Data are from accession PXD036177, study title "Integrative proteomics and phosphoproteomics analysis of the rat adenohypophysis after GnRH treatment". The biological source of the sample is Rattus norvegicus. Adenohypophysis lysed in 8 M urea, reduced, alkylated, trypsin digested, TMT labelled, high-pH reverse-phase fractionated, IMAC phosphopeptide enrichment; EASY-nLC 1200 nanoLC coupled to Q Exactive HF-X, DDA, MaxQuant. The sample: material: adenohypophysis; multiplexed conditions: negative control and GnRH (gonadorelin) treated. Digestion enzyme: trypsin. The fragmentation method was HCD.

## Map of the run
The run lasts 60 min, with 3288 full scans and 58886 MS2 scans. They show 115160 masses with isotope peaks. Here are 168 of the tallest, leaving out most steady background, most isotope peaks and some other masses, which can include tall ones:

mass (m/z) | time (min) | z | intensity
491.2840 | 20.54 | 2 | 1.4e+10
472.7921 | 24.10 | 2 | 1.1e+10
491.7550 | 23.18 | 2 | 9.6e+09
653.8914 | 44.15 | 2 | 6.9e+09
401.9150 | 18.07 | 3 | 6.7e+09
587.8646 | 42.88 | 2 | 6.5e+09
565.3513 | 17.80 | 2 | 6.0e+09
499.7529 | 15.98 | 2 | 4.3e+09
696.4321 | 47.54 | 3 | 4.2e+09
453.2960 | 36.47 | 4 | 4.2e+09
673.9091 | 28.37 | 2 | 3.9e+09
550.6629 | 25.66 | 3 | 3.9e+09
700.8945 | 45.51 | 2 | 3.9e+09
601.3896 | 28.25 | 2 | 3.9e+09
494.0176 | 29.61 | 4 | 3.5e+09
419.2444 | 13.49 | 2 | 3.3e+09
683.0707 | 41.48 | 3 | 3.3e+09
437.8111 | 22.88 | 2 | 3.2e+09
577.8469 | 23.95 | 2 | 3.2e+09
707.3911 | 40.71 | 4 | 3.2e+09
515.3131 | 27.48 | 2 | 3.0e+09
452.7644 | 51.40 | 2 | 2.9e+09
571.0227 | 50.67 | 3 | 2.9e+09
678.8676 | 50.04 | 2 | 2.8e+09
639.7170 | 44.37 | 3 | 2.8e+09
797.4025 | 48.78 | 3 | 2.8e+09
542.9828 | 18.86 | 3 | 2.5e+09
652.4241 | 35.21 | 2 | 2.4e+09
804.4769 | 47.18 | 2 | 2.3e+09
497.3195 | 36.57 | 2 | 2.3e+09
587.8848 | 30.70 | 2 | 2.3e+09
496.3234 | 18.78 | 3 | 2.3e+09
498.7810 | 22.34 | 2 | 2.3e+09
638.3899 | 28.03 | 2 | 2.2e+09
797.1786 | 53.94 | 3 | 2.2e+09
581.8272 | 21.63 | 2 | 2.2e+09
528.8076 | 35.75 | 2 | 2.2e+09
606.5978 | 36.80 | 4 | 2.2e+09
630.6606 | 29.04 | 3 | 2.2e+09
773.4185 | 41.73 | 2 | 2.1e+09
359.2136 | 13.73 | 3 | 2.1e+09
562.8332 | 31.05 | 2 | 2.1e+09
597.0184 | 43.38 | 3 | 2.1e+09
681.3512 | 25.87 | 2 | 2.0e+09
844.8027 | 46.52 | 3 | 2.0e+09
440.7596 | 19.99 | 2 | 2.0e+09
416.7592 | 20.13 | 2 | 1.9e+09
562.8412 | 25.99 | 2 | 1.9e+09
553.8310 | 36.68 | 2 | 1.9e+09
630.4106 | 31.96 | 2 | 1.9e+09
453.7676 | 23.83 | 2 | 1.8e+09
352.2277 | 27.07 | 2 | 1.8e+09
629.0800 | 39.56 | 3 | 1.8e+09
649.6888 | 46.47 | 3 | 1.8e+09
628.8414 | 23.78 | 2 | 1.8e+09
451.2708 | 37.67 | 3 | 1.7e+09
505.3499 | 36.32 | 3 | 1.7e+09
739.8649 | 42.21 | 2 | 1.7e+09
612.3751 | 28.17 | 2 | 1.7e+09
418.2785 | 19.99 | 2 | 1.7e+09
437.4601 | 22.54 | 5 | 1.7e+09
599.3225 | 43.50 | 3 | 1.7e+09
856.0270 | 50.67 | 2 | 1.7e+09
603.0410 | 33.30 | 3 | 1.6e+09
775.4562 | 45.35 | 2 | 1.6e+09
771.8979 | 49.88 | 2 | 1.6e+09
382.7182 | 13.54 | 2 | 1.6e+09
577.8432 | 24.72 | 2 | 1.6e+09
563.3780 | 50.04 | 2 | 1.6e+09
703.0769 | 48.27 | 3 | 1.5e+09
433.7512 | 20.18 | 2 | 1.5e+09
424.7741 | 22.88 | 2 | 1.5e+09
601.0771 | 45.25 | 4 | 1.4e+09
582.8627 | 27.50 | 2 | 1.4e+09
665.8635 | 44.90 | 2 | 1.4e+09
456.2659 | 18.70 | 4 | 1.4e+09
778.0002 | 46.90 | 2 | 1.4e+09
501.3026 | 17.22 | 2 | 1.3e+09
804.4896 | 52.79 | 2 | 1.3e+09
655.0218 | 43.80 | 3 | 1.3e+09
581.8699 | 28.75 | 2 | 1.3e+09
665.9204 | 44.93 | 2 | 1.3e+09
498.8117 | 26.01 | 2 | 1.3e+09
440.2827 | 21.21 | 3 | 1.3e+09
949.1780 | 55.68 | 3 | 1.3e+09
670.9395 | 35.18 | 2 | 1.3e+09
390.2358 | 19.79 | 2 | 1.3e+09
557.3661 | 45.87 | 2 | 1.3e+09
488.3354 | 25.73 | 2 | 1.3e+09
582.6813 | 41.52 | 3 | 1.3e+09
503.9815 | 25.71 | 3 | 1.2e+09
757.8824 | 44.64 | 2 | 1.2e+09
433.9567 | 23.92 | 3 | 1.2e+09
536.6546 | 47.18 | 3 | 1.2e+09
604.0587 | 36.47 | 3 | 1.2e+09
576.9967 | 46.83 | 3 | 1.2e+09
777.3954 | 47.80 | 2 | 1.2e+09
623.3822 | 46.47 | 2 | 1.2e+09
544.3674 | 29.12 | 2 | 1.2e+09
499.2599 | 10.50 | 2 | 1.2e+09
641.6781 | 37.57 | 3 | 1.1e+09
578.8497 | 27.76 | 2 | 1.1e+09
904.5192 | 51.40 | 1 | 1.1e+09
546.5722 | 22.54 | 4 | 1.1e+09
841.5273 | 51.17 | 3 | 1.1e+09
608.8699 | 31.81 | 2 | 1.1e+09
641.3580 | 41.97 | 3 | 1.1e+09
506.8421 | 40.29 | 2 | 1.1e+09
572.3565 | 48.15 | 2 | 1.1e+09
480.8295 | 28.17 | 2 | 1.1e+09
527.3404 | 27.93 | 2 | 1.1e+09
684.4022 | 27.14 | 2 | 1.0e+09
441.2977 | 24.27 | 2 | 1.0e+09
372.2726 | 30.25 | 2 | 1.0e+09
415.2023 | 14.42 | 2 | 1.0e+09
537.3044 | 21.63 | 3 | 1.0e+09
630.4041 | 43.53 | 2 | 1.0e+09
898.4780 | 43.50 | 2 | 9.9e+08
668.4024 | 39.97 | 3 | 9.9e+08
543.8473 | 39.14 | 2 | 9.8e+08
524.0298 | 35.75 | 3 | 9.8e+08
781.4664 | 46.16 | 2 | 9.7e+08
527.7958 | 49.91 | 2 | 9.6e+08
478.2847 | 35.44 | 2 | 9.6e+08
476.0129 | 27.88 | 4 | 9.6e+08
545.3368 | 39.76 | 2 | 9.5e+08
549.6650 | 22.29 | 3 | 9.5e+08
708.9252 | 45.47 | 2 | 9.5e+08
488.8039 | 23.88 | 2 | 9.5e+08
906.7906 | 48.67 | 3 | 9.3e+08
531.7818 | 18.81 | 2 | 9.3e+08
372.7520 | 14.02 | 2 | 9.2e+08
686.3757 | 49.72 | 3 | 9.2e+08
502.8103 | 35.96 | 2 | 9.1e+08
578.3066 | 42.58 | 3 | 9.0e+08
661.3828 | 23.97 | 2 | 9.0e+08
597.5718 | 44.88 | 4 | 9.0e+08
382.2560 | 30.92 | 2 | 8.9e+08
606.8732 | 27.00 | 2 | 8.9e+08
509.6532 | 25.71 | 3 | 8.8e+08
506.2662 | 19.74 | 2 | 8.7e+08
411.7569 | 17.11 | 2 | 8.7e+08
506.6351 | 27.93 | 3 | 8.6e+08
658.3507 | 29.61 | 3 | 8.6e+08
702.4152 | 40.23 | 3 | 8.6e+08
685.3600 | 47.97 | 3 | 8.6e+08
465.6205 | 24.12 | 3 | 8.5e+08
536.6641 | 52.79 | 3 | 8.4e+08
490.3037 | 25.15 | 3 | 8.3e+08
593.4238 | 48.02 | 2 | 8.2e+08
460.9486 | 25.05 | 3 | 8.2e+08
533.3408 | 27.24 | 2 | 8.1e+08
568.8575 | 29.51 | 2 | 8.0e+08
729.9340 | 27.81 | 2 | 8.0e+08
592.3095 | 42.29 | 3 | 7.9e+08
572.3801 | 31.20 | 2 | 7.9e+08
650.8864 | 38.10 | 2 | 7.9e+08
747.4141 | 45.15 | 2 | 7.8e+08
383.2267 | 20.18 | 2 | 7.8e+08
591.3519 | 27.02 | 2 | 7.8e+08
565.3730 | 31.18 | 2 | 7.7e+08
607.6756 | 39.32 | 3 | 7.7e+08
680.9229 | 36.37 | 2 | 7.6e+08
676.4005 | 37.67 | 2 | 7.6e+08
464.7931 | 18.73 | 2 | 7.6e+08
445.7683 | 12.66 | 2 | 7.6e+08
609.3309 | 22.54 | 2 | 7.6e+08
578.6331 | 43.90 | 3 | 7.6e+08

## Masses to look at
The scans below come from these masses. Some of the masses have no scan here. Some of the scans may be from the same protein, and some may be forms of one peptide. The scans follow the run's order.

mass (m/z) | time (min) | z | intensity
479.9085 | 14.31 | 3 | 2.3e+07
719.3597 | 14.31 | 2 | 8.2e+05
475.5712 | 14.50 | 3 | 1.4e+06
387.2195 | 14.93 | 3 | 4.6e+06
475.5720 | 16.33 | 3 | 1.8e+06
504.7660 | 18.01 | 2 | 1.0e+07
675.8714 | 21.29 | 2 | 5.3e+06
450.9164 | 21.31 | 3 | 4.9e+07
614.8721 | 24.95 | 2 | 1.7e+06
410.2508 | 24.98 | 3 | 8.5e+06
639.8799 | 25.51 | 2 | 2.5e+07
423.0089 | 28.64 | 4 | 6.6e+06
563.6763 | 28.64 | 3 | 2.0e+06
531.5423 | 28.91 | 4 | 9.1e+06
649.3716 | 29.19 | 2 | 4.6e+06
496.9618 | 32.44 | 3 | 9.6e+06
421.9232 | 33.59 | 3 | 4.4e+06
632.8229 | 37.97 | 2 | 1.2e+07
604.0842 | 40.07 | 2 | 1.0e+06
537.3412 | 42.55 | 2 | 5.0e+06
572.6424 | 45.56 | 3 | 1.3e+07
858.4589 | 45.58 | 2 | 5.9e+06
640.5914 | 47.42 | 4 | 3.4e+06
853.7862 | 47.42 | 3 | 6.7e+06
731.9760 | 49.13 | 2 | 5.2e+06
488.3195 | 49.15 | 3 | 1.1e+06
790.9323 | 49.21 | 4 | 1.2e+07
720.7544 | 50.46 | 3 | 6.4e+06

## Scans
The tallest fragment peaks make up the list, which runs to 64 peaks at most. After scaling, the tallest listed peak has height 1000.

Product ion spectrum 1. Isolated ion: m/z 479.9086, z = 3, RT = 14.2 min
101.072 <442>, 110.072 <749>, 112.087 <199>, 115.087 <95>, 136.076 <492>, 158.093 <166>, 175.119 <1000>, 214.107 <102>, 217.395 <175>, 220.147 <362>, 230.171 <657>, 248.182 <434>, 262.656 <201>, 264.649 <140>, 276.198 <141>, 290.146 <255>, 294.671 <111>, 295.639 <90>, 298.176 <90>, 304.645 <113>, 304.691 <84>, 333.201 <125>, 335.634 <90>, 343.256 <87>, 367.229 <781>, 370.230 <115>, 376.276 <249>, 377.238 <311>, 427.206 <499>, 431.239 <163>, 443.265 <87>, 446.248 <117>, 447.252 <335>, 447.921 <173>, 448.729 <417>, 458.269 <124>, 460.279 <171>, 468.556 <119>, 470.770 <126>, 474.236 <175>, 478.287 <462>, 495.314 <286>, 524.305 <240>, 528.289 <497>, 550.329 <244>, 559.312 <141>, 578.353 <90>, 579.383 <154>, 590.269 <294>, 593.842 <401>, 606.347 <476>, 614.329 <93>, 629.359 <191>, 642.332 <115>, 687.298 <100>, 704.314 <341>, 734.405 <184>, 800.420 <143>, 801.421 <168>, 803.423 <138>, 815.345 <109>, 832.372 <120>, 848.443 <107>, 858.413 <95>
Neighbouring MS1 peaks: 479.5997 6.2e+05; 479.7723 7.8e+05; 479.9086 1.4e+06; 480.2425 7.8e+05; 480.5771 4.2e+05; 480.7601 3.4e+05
Assignments: y(1) +R at 175.119 | y(2) +D at 290.146 | y(3) +H at 427.206 | y(3)++ at 214.107 | y(4) +Y at 590.269 | y(4)++ at 295.639 | y(5) +N at 704.314 | y(6) +Q at 832.372 | b(1) +(tmt)-F at 377.238 | b(2) +T at 478.287 | b(3) +Q at 606.347 | b(4) +Q at 734.405 | b(5) +N at 848.443 | y(1)-NH3 at 158.093 | y(6)-NH3 at 815.345 | b(2)-H2O at 460.279 | a(3) at 578.353 | prec-NH3+++ at 474.236 | Q immonium at 101.072 | H immonium at 110.072 | R-NH3 immonium at 112.087 | Y immonium at 136.076 | tag ion at 230.171
Hits: {"(tmt)-FTQQNYHDR": 0.99}
From: GTP-binding protein 4 (Gtpbp4, Q99P77)

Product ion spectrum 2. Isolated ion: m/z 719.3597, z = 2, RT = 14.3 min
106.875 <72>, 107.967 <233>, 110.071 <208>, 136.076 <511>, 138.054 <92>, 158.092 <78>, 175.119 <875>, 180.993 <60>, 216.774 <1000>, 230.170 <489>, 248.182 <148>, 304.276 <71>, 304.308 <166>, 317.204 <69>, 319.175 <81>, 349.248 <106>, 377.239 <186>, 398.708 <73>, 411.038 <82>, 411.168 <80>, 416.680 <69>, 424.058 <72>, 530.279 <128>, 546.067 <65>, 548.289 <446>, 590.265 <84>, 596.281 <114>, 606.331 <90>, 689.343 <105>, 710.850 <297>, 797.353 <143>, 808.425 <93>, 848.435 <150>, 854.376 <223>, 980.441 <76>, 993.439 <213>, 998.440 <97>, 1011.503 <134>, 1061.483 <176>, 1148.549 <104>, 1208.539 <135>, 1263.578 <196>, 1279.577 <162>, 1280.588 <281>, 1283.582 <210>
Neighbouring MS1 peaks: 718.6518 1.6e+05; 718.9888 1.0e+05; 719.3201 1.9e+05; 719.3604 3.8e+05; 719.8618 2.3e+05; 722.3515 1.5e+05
The same neutral mass as scan 1, in a different charge state and at about the same time. The peaks in common include scan 1's b(1), b(5), y(1) and y(4).
Assignments: y(1) +R at 175.119 | y(4) +YHD at 590.265 | y(6)++ +QN at 416.680 | y(8) +TQ at 1061.483 | b(1) +(tmt)-F at 377.239 | b(3) +TQ at 606.331 | b(5) +QN at 848.435 | b(6) +Y at 1011.503 | b(7) +H at 1148.549 | b(8) +D at 1263.578 | y(1)-NH3 at 158.092 | a(1) at 349.248 | prec-NH3++ at 710.850 | H immonium at 110.071 | Y immonium at 136.076 | tag ion at 230.170
Hits: {"(tmt)-FTQQNYHDR": 0.95}
From: GTP-binding protein 4 (Gtpbp4, Q99P77)

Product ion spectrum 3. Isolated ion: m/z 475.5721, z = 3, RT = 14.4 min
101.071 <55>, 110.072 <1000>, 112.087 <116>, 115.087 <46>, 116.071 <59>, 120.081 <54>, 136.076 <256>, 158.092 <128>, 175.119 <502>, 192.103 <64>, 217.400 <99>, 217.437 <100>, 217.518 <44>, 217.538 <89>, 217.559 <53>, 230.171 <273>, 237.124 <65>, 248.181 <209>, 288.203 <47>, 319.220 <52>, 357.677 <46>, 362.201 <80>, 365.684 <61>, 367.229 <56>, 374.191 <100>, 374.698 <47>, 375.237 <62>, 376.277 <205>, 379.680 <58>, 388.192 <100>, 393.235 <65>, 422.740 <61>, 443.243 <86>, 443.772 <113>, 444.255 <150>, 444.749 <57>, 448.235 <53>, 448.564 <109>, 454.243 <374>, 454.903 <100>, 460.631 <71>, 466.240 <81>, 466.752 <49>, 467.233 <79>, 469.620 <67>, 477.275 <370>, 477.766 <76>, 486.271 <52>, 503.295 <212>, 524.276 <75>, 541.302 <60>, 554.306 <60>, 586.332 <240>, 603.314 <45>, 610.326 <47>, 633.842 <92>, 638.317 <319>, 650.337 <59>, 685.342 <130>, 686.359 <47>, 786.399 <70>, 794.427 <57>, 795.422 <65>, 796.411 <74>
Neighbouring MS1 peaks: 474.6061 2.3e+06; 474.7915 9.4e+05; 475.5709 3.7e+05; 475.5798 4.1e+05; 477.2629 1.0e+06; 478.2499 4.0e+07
Assignments: y(1) +R at 175.119 | y(2) +L at 288.203 | y(3) +S at 375.237 | y(4) +Q at 503.295 | y(5) +M(ox) at 650.337 | b(1) +(tmt)-Y at 393.235 | b(2) +M at 524.276 | b(3) +N at 638.317 | b(4)++ +H at 388.192 | y(1)-NH3 at 158.092 | y(4)-NH3 at 486.271 | y(5)-CH4SO at 586.332 | b(4)-NH3++ at 379.680 | a(3) at 610.326 | Q immonium at 101.071 | H immonium at 110.072 | R-NH3 immonium at 112.087 | Y immonium at 136.076 | tag ion at 230.171
Hits: {"(tmt)-YMNHM(ox)QSLR": 0.99}
From: RBR-type E3 ubiquitin transferase (Arih1, A0A8I5ZSJ6)

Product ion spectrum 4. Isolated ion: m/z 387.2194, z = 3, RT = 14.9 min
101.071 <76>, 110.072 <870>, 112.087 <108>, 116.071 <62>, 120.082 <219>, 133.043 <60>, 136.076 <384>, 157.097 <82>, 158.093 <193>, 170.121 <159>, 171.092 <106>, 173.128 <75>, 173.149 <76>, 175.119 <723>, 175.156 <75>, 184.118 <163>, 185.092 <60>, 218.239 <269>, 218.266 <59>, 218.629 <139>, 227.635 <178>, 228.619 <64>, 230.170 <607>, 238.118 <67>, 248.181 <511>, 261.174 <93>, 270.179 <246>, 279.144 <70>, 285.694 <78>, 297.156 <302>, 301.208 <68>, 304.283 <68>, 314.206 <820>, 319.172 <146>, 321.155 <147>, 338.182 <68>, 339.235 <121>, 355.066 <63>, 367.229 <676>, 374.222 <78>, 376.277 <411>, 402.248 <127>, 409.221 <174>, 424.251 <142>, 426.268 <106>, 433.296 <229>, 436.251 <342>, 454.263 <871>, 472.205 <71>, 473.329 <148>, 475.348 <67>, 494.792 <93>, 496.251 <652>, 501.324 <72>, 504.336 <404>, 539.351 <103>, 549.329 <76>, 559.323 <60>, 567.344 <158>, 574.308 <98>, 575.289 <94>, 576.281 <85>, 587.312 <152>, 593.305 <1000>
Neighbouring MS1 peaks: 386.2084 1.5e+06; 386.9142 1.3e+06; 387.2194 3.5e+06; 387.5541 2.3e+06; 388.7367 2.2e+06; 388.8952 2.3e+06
Assignments: y(1) +R at 175.119 | y(2) +Y at 338.182 | y(3) +A at 409.221 | y(4) +S at 496.251 | y(5) +P at 593.305 | y(5)++ at 297.156 | b(1) +(tmt)-H at 367.229 | b(1)++ at 184.118 | b(2) +S at 454.263 | b(2)++ at 227.635 | b(3) +L at 567.344 | y(1)-NH3 at 158.093 | y(2)-NH3 at 321.155 | y(5)-H2O at 575.289 | y(5)-NH3 at 576.281 | b(2)-H2O at 436.251 | b(2)-H2O++ at 218.629 | b(3)-H2O at 549.329 | a(1) at 339.235 | a(2) at 426.268 | a(3) at 539.351 | internal PS-CO at 157.097 | internal PS at 185.092 | H immonium at 110.072 | R-NH3 immonium at 112.087 | Y immonium at 136.076 | tag ion at 230.170
Hits: {"(tmt)-HSLPSAYR": 0.99}
From: Splicing factor, suppressor of white-apricot homolog (Sfswap, D3ZTQ1)

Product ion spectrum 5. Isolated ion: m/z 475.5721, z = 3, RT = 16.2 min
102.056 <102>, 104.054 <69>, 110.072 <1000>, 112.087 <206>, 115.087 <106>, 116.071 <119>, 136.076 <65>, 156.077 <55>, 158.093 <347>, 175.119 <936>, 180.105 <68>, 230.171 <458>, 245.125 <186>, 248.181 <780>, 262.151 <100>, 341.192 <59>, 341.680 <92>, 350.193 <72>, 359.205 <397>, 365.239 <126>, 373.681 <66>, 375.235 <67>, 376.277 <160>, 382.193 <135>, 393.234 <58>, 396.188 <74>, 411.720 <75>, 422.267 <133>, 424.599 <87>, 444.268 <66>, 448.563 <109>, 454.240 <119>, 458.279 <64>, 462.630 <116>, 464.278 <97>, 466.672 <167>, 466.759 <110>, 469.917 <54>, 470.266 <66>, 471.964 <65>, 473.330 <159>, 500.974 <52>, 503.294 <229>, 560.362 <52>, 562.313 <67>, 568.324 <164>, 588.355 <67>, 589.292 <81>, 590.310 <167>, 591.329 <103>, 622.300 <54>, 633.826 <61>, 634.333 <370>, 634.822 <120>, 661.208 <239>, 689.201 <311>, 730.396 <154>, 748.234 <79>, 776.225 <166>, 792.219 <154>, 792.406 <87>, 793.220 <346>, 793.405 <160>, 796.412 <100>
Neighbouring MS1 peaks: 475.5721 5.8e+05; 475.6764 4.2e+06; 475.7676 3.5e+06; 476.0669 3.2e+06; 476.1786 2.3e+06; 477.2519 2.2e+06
The same precursor as scan 3, but 2 min later. A modification may sit on another residue here, which would move the fragments between the two sites. Shared peaks include that scan's b(1), y(1), y(3) and y(4).
Assignments: y(1) +R at 175.119 | y(3) +SL at 375.235 | y(4) +Q at 503.294 | y(5) +M at 634.333 | b(1) +(tmt)-Y at 393.234 | b(4)++ +M(ox)NH at 396.188 | y(1)-NH3 at 158.093 | b(3)-CH4SO at 590.310 | a(1) at 365.239 | prec-CH4SO+++ at 454.240 | M immonium at 104.054 | H immonium at 110.072 | R-NH3 immonium at 112.087 | Y immonium at 136.076 | tag ion at 230.171
Hits: {"(tmt)-YM(ox)NHMQSLR": 0.95}
From: RBR-type E3 ubiquitin transferase (Arih1, A0A8I5ZSJ6)

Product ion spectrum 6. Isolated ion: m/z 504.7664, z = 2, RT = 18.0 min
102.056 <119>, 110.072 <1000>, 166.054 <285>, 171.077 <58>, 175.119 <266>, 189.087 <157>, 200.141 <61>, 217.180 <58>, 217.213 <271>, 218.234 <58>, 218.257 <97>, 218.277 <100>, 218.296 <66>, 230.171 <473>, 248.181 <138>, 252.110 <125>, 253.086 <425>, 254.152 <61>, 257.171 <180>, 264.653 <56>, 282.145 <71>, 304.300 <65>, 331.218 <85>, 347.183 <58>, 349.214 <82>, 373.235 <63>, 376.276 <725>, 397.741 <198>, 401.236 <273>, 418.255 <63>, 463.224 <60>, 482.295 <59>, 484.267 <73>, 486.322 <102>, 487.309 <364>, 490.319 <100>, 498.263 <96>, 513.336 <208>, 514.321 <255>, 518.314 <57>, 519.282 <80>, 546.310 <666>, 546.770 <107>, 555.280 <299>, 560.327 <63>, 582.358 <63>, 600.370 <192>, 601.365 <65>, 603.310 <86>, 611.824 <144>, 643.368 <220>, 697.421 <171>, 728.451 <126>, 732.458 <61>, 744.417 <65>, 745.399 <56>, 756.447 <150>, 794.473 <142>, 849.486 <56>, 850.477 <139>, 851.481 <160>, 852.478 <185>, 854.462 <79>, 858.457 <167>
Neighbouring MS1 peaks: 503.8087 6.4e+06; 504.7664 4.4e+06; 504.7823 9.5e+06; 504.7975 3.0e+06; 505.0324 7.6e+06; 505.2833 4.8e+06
Assignments: y(1) +M(ox) at 166.054 | y(2) +S at 253.086 | y(4) +PL at 463.224 | b(1) +(tmt)-T at 331.218 | b(2) +S at 418.255 | b(3) +Q at 546.310 | b(4) +P at 643.368 | b(5) +L at 756.447 | y(1)-CH4SO at 102.056 | y(2)-CH4SO at 189.087 | a(3) at 518.314 | a(5) at 728.451 | tag ion at 230.171
Hits: {"(tmt)-TSQPLSM(ox)": 0.99}
From: Histidine--tRNA ligase, cytoplasmic (Hars1, Q4QQV4)
Probable co-eluting peptide: (tmt)-GNIETNHNLPPSHK(tmt) (4+), giving y(1) at 376.276 | b(2) at 401.236 | y(2) at 513.336 | b(3) at 514.321 | y(3) at 600.370 | y(4) at 697.421 | y(5) at 794.473 | b(6) at 858.457

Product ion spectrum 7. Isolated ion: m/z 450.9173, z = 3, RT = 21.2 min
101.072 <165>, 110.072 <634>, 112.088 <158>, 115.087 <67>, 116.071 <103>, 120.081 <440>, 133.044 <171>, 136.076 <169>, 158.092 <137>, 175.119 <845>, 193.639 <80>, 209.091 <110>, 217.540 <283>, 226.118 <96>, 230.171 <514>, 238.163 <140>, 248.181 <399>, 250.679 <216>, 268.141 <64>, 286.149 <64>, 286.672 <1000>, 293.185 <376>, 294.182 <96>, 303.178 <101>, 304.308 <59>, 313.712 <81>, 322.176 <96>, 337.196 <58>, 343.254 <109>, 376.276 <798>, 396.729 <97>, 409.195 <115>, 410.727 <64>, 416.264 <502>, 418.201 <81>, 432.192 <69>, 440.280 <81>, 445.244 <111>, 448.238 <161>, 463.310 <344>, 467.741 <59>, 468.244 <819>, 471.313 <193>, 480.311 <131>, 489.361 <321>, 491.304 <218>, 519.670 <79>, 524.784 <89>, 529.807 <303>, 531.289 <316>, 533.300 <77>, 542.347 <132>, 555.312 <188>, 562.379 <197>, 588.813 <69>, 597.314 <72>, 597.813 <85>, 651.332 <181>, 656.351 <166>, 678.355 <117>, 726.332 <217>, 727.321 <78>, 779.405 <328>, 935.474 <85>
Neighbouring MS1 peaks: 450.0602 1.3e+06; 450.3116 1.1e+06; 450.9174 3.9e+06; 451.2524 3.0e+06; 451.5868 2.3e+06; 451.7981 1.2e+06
Assignments: y(1) +R at 175.119 | y(2) +Q at 303.178 | y(3) +L at 416.264 | y(4) +D at 531.289 | y(5) +F at 678.355 | y(6) +T at 779.405 | b(1)++ +(tmt)-R at 193.639 | b(3)++ +AD at 286.672 | b(4)++ +T at 337.196 | b(5)++ +F at 410.727 | b(6) +D at 935.474 | b(6)++ at 468.244 | b(7)++ +L at 524.784 | b(8)++ +Q at 588.813 | y(1)-NH3 at 158.092 | y(2)-NH3 at 286.149 | b(2)-NH3 at 440.280 | b(3)-NH3 at 555.312 | b(4)-NH3 at 656.351 | prec-NH3+++ at 445.244 | Q immonium at 101.072 | R-NH3 immonium at 112.088 | F immonium at 120.081 | tag ion at 230.171
Hits: {"(tmt)-RADTFDLQR": 0.99}
From: Tumor suppressor candidate 3 (Tusc3, A0A0G2KAE2)

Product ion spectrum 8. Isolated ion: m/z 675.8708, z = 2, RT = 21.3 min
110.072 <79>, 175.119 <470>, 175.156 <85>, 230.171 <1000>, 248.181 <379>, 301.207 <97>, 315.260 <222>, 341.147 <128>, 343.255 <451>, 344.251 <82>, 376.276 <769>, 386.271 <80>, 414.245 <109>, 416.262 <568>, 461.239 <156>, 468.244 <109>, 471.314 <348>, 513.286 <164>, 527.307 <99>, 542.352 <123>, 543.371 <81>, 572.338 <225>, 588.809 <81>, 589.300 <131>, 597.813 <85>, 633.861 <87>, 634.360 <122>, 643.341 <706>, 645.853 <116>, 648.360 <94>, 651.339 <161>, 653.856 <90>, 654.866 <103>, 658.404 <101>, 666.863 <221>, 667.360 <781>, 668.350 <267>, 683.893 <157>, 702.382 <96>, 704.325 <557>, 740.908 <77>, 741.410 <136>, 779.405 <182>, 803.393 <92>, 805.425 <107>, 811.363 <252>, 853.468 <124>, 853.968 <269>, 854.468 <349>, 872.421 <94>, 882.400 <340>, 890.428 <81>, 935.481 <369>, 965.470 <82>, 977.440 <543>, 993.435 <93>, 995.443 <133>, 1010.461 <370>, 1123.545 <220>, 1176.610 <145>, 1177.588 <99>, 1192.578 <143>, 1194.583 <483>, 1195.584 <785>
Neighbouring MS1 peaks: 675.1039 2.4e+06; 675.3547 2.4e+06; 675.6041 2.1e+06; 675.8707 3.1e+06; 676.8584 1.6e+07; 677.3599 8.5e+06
The same neutral mass as scan 7, at another charge and at about the same time. Recurring here: scan 7's b(6), b(6)++, b(8)++, y(1), y(3) and y(6).
Assignments: y(1) +R at 175.119 | y(3) +LQ at 416.262 | y(6) +TFD at 779.405 | y(8) +AD at 965.470 | b(1) +(tmt)-R at 386.271 | b(3) +AD at 572.338 | b(6) +TFD at 935.481 | b(6)++ at 468.244 | b(8)++ +LQ at 588.809 | prec-H2O++ at 666.863 | prec-NH3++ at 667.360 | tag ion at 230.171
Hits: {"(tmt)-RADTFDLQR": 0.80}
From: Tumor suppressor candidate 3 (Tusc3, A0A0G2KAE2), if the peptide is right
Probable co-eluting peptide: (tmt)-QLC(cam)AC(cam)DK(tmt) (2+), giving y(1) at 376.276 | b(2) at 471.314 | y(3) at 651.339 | b(4) at 702.382 | y(5) at 882.400 | b(6) at 977.440

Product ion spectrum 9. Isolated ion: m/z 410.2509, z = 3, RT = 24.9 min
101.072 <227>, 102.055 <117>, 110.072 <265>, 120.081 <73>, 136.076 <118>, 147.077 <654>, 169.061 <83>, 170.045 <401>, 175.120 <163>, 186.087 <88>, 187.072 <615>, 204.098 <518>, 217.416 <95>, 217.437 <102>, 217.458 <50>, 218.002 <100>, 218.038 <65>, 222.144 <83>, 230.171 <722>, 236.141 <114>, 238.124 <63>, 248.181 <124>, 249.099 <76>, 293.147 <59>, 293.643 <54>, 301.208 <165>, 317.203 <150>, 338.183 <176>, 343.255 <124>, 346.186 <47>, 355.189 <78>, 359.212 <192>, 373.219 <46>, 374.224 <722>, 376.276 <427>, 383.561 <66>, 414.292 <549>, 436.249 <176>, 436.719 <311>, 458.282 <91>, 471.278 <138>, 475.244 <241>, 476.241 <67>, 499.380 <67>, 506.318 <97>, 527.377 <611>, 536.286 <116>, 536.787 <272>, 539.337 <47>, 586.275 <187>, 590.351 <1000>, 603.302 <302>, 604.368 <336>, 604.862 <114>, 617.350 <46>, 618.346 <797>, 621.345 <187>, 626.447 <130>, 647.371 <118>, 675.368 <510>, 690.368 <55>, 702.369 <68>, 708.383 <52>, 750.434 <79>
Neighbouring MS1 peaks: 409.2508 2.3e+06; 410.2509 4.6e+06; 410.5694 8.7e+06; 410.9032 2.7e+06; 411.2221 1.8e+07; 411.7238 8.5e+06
Assignments: y(1) +R at 175.120 | y(2) +Y at 338.183 | y(3) +H at 475.244 | y(3)++ at 238.124 | y(4) +Q at 603.302 | y(5) +V at 702.369 | b(1) +(tmt)-A at 301.208 | b(2) +L at 414.292 | b(3) +L at 527.377 | b(4) +V at 626.447 | y(4)-NH3 at 586.275 | y(4)-NH3++ at 293.643 | a(3) at 499.380 | Q immonium at 101.072 | H immonium at 110.072 | Y immonium at 136.076 | tag ion at 230.171
Hits: {"(tmt)-ALLVQHYR": 0.99}
From: UDP-N-acetylhexosamine pyrophosphorylase-like protein 1 (Uap1l1, B5DEH4)

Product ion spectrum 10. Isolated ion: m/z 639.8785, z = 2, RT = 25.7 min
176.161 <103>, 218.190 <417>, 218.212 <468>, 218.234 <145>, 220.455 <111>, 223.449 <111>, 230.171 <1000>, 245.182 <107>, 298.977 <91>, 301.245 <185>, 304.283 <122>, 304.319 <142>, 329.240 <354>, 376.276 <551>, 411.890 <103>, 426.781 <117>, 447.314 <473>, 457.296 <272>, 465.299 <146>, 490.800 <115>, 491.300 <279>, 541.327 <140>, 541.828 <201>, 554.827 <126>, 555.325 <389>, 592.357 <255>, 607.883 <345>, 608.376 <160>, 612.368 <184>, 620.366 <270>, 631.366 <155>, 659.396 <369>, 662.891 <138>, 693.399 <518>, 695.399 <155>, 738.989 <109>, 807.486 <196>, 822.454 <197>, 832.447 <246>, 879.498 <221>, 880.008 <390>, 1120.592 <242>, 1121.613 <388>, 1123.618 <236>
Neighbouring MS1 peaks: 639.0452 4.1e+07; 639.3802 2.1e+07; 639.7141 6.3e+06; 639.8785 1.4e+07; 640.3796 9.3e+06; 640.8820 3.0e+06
Assignments: y(1) +K(tmt) at 376.276 | y(2) +A at 447.314 | y(4) +PD at 659.396 | y(5) +Y at 822.454 | b(1) +(tmt)-V at 329.240 | b(2) +Q at 457.296 | b(3) +Y at 620.366 | b(5) +PD at 832.447 | a(1) at 301.245 | a(3) at 592.357 | prec-NH3++ at 631.366 | tag ion at 230.171
Hits: {"(tmt)-VQYPDAK(tmt)": 0.95}
From: RBR-type E3 ubiquitin transferase (Arih1, A0A8I5ZSJ6)

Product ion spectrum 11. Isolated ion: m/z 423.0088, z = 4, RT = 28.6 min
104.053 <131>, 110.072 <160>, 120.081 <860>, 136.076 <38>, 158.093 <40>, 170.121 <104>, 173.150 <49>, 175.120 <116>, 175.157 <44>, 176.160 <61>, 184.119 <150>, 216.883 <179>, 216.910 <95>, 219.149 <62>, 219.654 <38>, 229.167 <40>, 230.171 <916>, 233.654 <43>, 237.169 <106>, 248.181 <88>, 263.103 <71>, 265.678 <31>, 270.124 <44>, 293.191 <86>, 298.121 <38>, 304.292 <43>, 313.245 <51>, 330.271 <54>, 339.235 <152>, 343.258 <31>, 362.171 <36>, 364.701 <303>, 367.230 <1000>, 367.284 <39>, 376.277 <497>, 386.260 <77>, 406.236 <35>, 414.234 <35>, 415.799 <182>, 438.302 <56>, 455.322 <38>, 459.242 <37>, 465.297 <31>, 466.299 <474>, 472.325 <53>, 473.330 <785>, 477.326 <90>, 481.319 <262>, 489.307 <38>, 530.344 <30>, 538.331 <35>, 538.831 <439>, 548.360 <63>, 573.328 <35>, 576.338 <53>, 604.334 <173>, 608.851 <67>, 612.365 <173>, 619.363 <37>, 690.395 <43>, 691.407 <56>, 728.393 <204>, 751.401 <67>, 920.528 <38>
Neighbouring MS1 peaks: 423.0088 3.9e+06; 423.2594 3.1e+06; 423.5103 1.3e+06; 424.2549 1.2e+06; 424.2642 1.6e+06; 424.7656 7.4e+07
Assignments: y(1) +K(tmt) at 376.277 | y(2) +P at 473.330 | y(2)++ at 237.169 | y(3)++ +K(tmt) at 415.799 | y(4)++ +M at 481.319 | y(5)++ +D at 538.831 | y(6)++ +F at 612.365 | b(1) +(tmt)-H at 367.230 | b(1)++ at 184.119 | b(2) +V at 466.299 | b(2)++ at 233.654 | b(4) +FD at 728.393 | b(4)++ at 364.701 | b(6)++ +MK(tmt) at 608.851 | b(6)+++ at 406.236 | y(2)-H2O at 455.322 | a(1) at 339.235 | a(2) at 438.302 | internal FD at 263.103 | internal VFD at 362.171 | internal MK(tmt) at 489.307 | internal DMK(tmt) at 604.334 | internal FDMK(tmt) at 751.401 | M immonium at 104.053 | H immonium at 110.072 | F immonium at 120.081 | tag ion at 230.171
Hits: {"(tmt)-HVFDMK(tmt)PK(tmt)": 0.99}
From: GTP-binding protein 4 (Gtpbp4, Q99P77)

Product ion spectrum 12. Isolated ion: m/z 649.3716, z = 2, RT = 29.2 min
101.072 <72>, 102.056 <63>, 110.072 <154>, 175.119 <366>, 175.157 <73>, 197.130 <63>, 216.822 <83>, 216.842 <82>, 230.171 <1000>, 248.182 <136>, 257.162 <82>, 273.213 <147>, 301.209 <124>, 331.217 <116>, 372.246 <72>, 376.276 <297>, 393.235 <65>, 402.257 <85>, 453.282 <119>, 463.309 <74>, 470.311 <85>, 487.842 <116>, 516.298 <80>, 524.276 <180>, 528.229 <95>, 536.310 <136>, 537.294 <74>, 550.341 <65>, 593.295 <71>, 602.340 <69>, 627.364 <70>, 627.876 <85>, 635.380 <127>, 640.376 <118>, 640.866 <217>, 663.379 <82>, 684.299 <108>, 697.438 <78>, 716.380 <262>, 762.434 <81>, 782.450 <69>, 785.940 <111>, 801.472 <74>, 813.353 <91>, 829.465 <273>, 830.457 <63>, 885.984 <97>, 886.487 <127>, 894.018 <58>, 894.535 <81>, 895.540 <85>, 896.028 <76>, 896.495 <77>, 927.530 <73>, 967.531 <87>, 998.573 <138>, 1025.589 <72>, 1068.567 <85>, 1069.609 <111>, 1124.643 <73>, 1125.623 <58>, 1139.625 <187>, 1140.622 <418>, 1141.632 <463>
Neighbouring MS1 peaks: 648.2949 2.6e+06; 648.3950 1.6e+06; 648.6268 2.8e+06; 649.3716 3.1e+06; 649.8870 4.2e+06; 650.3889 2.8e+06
Assignments: y(1) +K(tmt) at 376.276 | y(2) +C(cam) at 536.310 | y(3) +V at 635.380 | y(4) +F at 782.450 | y(5) +N at 896.495 | y(6) +A at 967.531 | b(1) +(tmt)-T at 331.217 | b(2) +A at 402.257 | b(3) +N at 516.298 | b(4) +F at 663.379 | b(5) +V at 762.434 | prec-H2O++ at 640.376 | prec-NH3++ at 640.866 | tag ion at 230.171
Hits: {"(tmt)-TANFVC(cam)K(tmt)": 0.99}
From: Splicing factor, suppressor of white-apricot homolog (Sfswap, D3ZTQ1)
Probable co-eluting peptide: (tmt)-AATENIPVVR (2+), giving y(1) at 175.119 | b(2) at 372.246 | y(4) at 470.311 | b(4) at 602.340 | y(6) at 697.438 | b(5) at 716.380 | b(6) at 829.465 | y(8) at 927.530 | y(9) at 998.573 | b(8) at 1025.589

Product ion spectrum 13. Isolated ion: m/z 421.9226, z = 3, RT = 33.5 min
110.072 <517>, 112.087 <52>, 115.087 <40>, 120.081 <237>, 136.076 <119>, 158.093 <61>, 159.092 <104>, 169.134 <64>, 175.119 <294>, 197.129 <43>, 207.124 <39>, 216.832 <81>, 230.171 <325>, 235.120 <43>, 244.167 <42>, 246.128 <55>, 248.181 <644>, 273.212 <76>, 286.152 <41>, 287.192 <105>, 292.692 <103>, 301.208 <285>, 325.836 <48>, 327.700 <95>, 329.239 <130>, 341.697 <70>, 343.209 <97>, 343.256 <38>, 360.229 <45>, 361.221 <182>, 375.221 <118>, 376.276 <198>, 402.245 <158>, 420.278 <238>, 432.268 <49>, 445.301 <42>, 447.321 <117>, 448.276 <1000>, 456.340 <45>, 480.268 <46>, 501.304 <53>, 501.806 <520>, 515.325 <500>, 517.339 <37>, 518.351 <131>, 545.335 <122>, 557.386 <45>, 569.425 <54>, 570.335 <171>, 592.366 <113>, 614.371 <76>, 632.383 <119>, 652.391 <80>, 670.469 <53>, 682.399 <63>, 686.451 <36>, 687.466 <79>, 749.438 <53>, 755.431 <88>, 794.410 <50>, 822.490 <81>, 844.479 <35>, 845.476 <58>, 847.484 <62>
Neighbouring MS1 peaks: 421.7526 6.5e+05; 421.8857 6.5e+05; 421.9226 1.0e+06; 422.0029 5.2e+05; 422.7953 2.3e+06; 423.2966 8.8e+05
Assignments: y(1) +R at 175.119 | y(3) +VQ at 402.245 | y(5) +HL at 652.391 | b(1) +(tmt)-V at 329.239 | b(2) +W at 515.325 | b(4) +PH at 749.438 | b(4)++ at 375.221 | b(7)++ +LVQ at 545.335 | y(1)-NH3 at 158.093 | y(2)-NH3 at 286.152 | prec++ at 632.383 | H immonium at 110.072 | R-NH3 immonium at 112.087 | W immonium at 159.092 | tag ion at 230.171
Hits: {"(tmt)-VWPHLVQR": 0.99}
From: FAD-dependent oxidoreductase domain-containing protein 1 (Foxred1, A6JYJ8)

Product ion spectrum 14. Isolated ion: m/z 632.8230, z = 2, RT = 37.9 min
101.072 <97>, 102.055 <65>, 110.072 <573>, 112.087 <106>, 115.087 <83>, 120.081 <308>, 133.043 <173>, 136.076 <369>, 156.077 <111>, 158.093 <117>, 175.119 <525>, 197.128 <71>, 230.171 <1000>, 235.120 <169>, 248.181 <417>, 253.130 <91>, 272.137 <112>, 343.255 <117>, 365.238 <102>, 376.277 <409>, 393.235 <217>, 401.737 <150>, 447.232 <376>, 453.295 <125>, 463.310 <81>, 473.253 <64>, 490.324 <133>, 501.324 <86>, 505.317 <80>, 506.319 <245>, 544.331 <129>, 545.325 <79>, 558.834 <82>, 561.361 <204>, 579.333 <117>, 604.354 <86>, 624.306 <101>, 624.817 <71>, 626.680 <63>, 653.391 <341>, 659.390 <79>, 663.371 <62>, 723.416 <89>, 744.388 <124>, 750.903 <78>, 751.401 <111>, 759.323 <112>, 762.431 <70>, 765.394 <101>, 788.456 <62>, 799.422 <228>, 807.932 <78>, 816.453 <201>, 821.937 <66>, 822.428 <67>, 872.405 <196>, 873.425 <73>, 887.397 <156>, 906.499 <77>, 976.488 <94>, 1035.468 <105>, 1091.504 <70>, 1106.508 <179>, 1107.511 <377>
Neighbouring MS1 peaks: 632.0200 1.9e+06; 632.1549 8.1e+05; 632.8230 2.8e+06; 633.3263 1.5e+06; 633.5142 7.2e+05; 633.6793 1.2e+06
Assignments: y(1) +R at 175.119 | y(5) at 759.323 | y(6) +L at 872.405 | b(1) +(tmt)-Y at 393.235 | b(2) +L at 506.319 | b(3) +F at 653.391 | b(4) +Y at 816.453 | b(5) +C(cam) at 976.488 | y(1)-NH3 at 158.093 | y(2)-NH3 at 272.137 | a(1) at 365.238 | a(4) at 788.456 | prec-NH3++ at 624.306 | R-NH3 immonium at 112.087 | F immonium at 120.081 | C(cam) immonium at 133.043 | Y immonium at 136.076 | tag ion at 230.171
Hits: {"(tmt)-YLFYC(cam)NR": 0.99}
From: RBR-type E3 ubiquitin transferase (Arih1, A0A8I5ZSJ6)

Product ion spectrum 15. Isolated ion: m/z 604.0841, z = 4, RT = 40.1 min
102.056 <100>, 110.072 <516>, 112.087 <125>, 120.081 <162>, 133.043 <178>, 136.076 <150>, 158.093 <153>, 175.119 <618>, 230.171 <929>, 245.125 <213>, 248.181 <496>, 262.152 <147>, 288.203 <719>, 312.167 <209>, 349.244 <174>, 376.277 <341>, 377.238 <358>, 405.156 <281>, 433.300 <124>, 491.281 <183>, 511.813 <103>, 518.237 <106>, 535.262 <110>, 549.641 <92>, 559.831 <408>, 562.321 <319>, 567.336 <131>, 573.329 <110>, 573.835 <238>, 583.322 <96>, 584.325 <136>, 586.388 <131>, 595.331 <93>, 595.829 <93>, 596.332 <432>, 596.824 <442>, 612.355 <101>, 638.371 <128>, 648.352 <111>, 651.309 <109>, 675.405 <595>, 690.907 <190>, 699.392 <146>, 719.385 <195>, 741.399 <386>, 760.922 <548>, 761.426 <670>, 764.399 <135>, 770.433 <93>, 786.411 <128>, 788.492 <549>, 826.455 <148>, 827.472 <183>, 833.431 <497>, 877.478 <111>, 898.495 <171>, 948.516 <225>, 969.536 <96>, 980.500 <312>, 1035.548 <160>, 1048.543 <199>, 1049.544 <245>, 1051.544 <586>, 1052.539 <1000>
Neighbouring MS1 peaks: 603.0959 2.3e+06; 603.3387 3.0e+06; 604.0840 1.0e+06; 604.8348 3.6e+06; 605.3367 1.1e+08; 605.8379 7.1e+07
Assignments: no ion series assigned
Hits: no peptide assigned

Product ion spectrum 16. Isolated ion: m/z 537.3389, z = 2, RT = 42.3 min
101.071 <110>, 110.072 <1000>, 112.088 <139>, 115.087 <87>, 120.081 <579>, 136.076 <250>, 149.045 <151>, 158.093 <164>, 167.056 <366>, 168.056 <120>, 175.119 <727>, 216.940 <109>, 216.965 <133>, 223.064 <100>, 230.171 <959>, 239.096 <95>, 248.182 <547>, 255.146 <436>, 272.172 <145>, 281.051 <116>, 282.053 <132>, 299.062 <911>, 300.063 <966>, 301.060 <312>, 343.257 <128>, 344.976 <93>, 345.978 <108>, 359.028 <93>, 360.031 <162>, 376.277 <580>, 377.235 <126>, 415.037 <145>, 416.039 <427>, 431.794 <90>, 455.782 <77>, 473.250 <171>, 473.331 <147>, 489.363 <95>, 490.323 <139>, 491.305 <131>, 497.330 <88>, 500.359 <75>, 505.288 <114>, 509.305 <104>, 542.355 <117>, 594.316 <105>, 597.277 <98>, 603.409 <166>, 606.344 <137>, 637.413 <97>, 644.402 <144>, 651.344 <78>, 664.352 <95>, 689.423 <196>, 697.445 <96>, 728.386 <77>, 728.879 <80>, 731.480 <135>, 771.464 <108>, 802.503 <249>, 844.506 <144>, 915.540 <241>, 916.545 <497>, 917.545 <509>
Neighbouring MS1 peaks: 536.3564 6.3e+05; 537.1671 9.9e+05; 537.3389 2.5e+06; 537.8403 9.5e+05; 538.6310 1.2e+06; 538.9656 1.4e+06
Assignments: y(1) +R at 175.119 | y(2) +P at 272.172 | b(1) +(tmt)-F at 377.235 | b(2) +L at 490.323 | b(3) +L at 603.409 | b(5) +QA at 802.503 | y(1)-NH3 at 158.093 | y(2)-NH3 at 255.146 | Q immonium at 101.071 | R-NH3 immonium at 112.088 | F immonium at 120.081 | tag ion at 230.171
Hits: {"(tmt)-FLLQAPR": 0.90}
From: Complement C8 gamma chain (C8g, A0A8I5ZP72)

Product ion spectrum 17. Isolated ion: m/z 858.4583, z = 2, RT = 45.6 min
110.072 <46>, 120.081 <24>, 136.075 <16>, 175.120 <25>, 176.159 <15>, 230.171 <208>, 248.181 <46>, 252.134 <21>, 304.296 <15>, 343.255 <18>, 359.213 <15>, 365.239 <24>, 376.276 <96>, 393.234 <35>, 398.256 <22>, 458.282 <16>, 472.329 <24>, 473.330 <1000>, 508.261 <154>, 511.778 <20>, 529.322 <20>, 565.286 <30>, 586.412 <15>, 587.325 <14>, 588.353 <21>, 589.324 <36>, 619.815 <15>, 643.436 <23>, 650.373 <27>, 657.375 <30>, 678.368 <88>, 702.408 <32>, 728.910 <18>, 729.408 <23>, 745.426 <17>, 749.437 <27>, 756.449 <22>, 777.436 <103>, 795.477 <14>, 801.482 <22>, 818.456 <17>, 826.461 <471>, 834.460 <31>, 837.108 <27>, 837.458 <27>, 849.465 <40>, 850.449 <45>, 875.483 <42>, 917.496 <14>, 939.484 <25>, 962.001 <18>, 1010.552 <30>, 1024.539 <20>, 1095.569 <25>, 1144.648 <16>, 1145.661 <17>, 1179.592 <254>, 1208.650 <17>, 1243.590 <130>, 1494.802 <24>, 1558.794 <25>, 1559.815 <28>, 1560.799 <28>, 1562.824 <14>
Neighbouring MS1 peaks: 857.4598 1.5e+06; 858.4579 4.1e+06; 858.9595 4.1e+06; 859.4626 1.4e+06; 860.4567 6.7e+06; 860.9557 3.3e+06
Assignments: y(1) +K(tmt) at 376.276 | y(2) +P at 473.330 | y(3) +D at 588.353 | y(6) +GM(ox)F at 939.484 | y(9) +GLV at 1208.650 | b(1) +(tmt)-Y at 393.234 | b(2) +D at 508.261 | b(3) +G at 565.286 | b(4) +L at 678.368 | b(5) +V at 777.436 | b(6) +G at 834.460 | b(9) +M(ox)FD at 1243.590 | y(6)-CH4SO at 875.483 | b(7)-CH4SO at 917.496 | b(9)-CH4SO at 1179.592 | a(1) at 365.239 | a(4) at 650.373 | a(5) at 749.437 | prec-CH4SO++ at 826.461 | F immonium at 120.081 | Y immonium at 136.075 | tag ion at 230.171
Hits: {"(tmt)-YDGLVGM(ox)FDPK(tmt)": 0.99}
From: Histidine--tRNA ligase, cytoplasmic (Hars1, Q4QQV4)

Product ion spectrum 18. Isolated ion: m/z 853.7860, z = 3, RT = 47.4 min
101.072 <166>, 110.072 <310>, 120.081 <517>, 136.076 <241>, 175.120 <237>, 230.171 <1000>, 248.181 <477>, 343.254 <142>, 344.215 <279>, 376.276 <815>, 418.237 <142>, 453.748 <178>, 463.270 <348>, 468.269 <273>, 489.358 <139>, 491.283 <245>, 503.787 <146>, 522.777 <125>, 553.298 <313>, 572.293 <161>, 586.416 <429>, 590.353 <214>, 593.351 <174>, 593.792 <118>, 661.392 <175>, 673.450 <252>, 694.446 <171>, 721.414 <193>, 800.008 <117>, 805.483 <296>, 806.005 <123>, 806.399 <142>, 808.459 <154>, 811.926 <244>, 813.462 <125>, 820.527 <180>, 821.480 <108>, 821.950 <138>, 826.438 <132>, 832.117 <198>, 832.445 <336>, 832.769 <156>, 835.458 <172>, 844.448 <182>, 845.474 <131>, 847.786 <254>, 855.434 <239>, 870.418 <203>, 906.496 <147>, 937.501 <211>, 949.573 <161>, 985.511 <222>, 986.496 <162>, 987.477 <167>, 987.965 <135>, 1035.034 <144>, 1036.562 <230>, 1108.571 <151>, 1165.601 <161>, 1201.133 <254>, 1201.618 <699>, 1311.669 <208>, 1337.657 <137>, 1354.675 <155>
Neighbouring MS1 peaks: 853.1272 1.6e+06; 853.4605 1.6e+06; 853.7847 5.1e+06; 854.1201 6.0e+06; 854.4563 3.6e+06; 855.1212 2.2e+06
Assignments: y(1) +K(tmt) at 376.276 | y(2) +L at 489.358 | y(3) +P at 586.416 | y(4) +S at 673.450 | y(5) +F at 820.527 | y(6) +E at 949.573 | y(11)++ at 811.926 | y(14)++ +AFE at 985.511 | y(15)++ +V at 1035.034 | y(16)++ +F at 1108.571 | b(1) +(tmt)-N at 344.215 | b(2) +F at 491.283 | b(3) +V at 590.353 | b(4) +A at 661.392 | b(5) +F at 808.459 | b(6) +E at 937.501 | b(7) +V at 1036.562 | b(12)++ at 870.418 | b(14)++ +FS at 987.477 | prec-H2O+++ at 847.786 | F immonium at 120.081 | tag ion at 230.171
Hits: {"(tmt)-NFVAFEVC(cam)REEEFSPLK(tmt)": 0.99}
From: UDP-N-acetylhexosamine pyrophosphorylase-like protein 1 (Uap1l1, B5DEH4)

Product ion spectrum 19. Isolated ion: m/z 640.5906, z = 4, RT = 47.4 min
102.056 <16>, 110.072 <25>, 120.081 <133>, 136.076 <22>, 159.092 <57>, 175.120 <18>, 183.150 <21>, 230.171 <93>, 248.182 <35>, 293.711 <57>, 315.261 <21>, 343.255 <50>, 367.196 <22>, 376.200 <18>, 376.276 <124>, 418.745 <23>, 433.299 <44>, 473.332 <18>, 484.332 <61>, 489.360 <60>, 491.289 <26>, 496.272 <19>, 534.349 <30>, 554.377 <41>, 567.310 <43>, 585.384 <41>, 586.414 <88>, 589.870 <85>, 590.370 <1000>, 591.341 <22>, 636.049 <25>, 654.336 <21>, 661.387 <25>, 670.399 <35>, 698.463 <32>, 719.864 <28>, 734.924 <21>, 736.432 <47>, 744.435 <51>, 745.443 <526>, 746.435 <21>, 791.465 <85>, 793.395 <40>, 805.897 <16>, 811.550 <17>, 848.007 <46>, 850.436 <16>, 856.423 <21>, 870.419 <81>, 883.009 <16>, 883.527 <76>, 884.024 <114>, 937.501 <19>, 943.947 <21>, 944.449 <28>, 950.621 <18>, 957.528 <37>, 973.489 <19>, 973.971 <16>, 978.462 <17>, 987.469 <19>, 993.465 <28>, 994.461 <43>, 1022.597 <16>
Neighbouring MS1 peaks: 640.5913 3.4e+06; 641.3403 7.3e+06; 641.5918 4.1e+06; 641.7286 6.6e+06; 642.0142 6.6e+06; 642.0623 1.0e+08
The same neutral mass as scan 18, at another charge and at about the same time. Shared peaks include that scan's b(4), b(6), b(12)++, b(14)++, y(1), y(2) and y(3).
Assignments: y(1) +K(tmt) at 376.276 | y(2) +L at 489.360 | y(3) +P at 586.414 | y(3)++ at 293.711 | b(4) at 661.387 | b(6) +FE at 937.501 | b(11)++ at 805.897 | b(12)++ +E at 870.419 | b(13)++ +F at 943.947 | b(14)++ +S at 987.469 | b(14)-H2O++ at 978.462 | E immonium at 102.056 | F immonium at 120.081 | tag ion at 230.171 | b(13)++ 13C at 944.449
Hits: {"(tmt)-NFVAFEVC(cam)REEEFSPLK(tmt)": 0.99}
From: UDP-N-acetylhexosamine pyrophosphorylase-like protein 1 (Uap1l1, B5DEH4)

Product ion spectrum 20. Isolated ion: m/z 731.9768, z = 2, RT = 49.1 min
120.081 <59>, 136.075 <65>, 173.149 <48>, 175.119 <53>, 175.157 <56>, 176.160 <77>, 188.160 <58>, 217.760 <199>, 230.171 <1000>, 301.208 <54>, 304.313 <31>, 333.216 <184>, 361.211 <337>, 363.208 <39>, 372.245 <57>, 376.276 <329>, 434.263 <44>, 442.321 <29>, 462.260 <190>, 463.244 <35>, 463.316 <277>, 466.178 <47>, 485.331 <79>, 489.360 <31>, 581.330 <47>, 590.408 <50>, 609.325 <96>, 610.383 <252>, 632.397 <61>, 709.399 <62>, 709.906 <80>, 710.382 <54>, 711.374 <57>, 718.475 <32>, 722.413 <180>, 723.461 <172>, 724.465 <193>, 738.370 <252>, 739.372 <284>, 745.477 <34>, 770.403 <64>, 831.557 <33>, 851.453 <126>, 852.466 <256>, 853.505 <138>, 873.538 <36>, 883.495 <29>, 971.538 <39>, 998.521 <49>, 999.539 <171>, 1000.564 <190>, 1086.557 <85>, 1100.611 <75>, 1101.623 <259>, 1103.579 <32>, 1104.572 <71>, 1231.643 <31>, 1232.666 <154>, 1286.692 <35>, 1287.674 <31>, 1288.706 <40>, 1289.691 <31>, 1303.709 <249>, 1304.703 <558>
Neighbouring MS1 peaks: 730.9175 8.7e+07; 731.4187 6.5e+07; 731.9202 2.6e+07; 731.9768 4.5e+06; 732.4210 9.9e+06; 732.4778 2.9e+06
Assignments: y(1) +K(tmt) at 376.276 | y(2) +L at 489.360 | y(3) +T at 590.408 | y(4) +Q at 718.475 | y(5) +L at 831.557 | b(1) +(tmt)-A at 301.208 | b(2) +A at 372.245 | b(3) +L at 485.331 | b(4) +F at 632.397 | b(5) +L at 745.477 | b(6) +Q at 873.538 | prec-NH3++ at 723.461 | F immonium at 120.081 | tag ion at 230.171
Hits: {"(tmt)-AALFLQTLK(tmt)": 0.90}
From: Splicing factor, suppressor of white-apricot homolog (Sfswap, D3ZTQ1)

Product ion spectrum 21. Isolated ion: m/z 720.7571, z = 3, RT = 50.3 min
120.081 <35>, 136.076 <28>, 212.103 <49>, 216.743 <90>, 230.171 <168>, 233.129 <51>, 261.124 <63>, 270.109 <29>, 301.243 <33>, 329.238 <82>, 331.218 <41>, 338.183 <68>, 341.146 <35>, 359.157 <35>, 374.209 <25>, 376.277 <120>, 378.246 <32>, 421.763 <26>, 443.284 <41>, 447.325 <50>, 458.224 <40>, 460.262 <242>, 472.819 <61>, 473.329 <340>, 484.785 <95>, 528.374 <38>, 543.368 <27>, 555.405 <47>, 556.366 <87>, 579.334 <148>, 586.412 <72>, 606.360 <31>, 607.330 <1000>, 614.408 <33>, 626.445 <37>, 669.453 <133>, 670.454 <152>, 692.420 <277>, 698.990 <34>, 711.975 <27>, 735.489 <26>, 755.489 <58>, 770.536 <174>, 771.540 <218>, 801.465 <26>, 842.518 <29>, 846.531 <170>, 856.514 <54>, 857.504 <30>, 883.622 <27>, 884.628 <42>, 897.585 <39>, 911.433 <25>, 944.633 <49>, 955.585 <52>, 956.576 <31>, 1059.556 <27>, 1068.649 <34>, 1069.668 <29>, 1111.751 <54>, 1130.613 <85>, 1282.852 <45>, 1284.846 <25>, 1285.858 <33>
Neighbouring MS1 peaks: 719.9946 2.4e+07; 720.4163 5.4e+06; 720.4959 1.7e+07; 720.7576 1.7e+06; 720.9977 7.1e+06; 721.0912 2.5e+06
Assignments: y(1) +K(tmt) at 376.277 | y(2) +P at 473.329 | y(3) +L at 586.412 | y(5) +PY at 846.531 | b(3) +(tmt)-LLV at 555.405 | b(4) +A at 626.445 | b(5) +E at 755.489 | b(6) +S at 842.518 | b(9) +C(cam)GA at 1130.613 | Y immonium at 136.076 | tag ion at 230.171
Hits: {"(tmt)-LLVAESC(cam)GALAPYLPK(tmt)": 0.99}
From: RAB11-binding protein RELCH (Relch, A0A8I5ZRA1)

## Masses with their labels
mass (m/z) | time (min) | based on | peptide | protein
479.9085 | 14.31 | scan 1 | (tmt)-FTQQNYHDR | Gtpbp4
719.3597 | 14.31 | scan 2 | (tmt)-FTQQNYHDR | Gtpbp4
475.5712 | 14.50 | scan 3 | (tmt)-YMNHM(ox)QSLR | Arih1
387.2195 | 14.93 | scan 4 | (tmt)-HSLPSAYR | Sfswap
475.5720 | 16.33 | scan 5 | (tmt)-YM(ox)NHMQSLR | Arih1
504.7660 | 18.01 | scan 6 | (tmt)-TSQPLSM(ox) | Hars1
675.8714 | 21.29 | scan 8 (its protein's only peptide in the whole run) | (tmt)-RADTFDLQR (uncertain) | Tusc3, if the peptide is right (rests on one peptide)
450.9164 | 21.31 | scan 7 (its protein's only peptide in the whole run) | (tmt)-RADTFDLQR | Tusc3 (rests on one peptide)
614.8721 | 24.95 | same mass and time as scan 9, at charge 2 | (tmt)-ALLVQHYR | Uap1l1
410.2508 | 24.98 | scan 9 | (tmt)-ALLVQHYR | Uap1l1
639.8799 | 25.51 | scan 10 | (tmt)-VQYPDAK(tmt) | Arih1
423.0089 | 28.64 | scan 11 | (tmt)-HVFDMK(tmt)PK(tmt) | Gtpbp4
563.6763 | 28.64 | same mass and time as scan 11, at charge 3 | (tmt)-HVFDMK(tmt)PK(tmt) | Gtpbp4
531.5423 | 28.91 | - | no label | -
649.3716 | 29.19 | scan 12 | (tmt)-TANFVC(cam)K(tmt) | Sfswap
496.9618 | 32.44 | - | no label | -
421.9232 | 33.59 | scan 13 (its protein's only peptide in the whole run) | (tmt)-VWPHLVQR | Foxred1 (rests on one peptide)
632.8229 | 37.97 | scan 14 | (tmt)-YLFYC(cam)NR | Arih1
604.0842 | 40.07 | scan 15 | no label | -
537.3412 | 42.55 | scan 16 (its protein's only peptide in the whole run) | (tmt)-FLLQAPR | C8g (rests on one peptide)
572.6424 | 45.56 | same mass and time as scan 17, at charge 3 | (tmt)-YDGLVGM(ox)FDPK(tmt) | Hars1
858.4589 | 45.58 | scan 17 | (tmt)-YDGLVGM(ox)FDPK(tmt) | Hars1
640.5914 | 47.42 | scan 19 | (tmt)-NFVAFEVC(cam)REEEFSPLK(tmt) | Uap1l1
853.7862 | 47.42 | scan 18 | (tmt)-NFVAFEVC(cam)REEEFSPLK(tmt) | Uap1l1
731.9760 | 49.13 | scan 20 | (tmt)-AALFLQTLK(tmt) | Sfswap
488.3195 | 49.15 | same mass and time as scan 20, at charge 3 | (tmt)-AALFLQTLK(tmt) | Sfswap
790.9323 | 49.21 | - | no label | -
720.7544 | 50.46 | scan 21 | (tmt)-LLVAESC(cam)GALAPYLPK(tmt) | Relch

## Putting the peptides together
- Scans 1, 2 and 11: 2 peptides of GTP-binding protein 4 (Gtpbp4, Q99P77). These scans cover residues 53-61 and 615-622 of its 637 residues.
- Scans 3, 5, 10 and 14: 3 peptides of RBR-type E3 ubiquitin transferase (Arih1, A0A8I5ZSJ6). These scans cover residues 285-291 and 412-427 of its 555 residues.
- Scans 4, 12 and 20: 3 peptides of Splicing factor, suppressor of white-apricot homolog (Sfswap, D3ZTQ1). These scans cover residues 215-221, 684-692 and 787-794 of its 945 residues.
- Scans 6 and 17: 2 peptides of Histidine--tRNA ligase, cytoplasmic (Hars1, Q4QQV4). These scans cover residues 363-373 and 502-508 of its 508 residues.
- Scans 9, 18 and 19: 2 peptides of UDP-N-acetylhexosamine pyrophosphorylase-like protein 1 (Uap1l1, B5DEH4). These scans cover residues 394-410 and 426-433 of its 507 residues.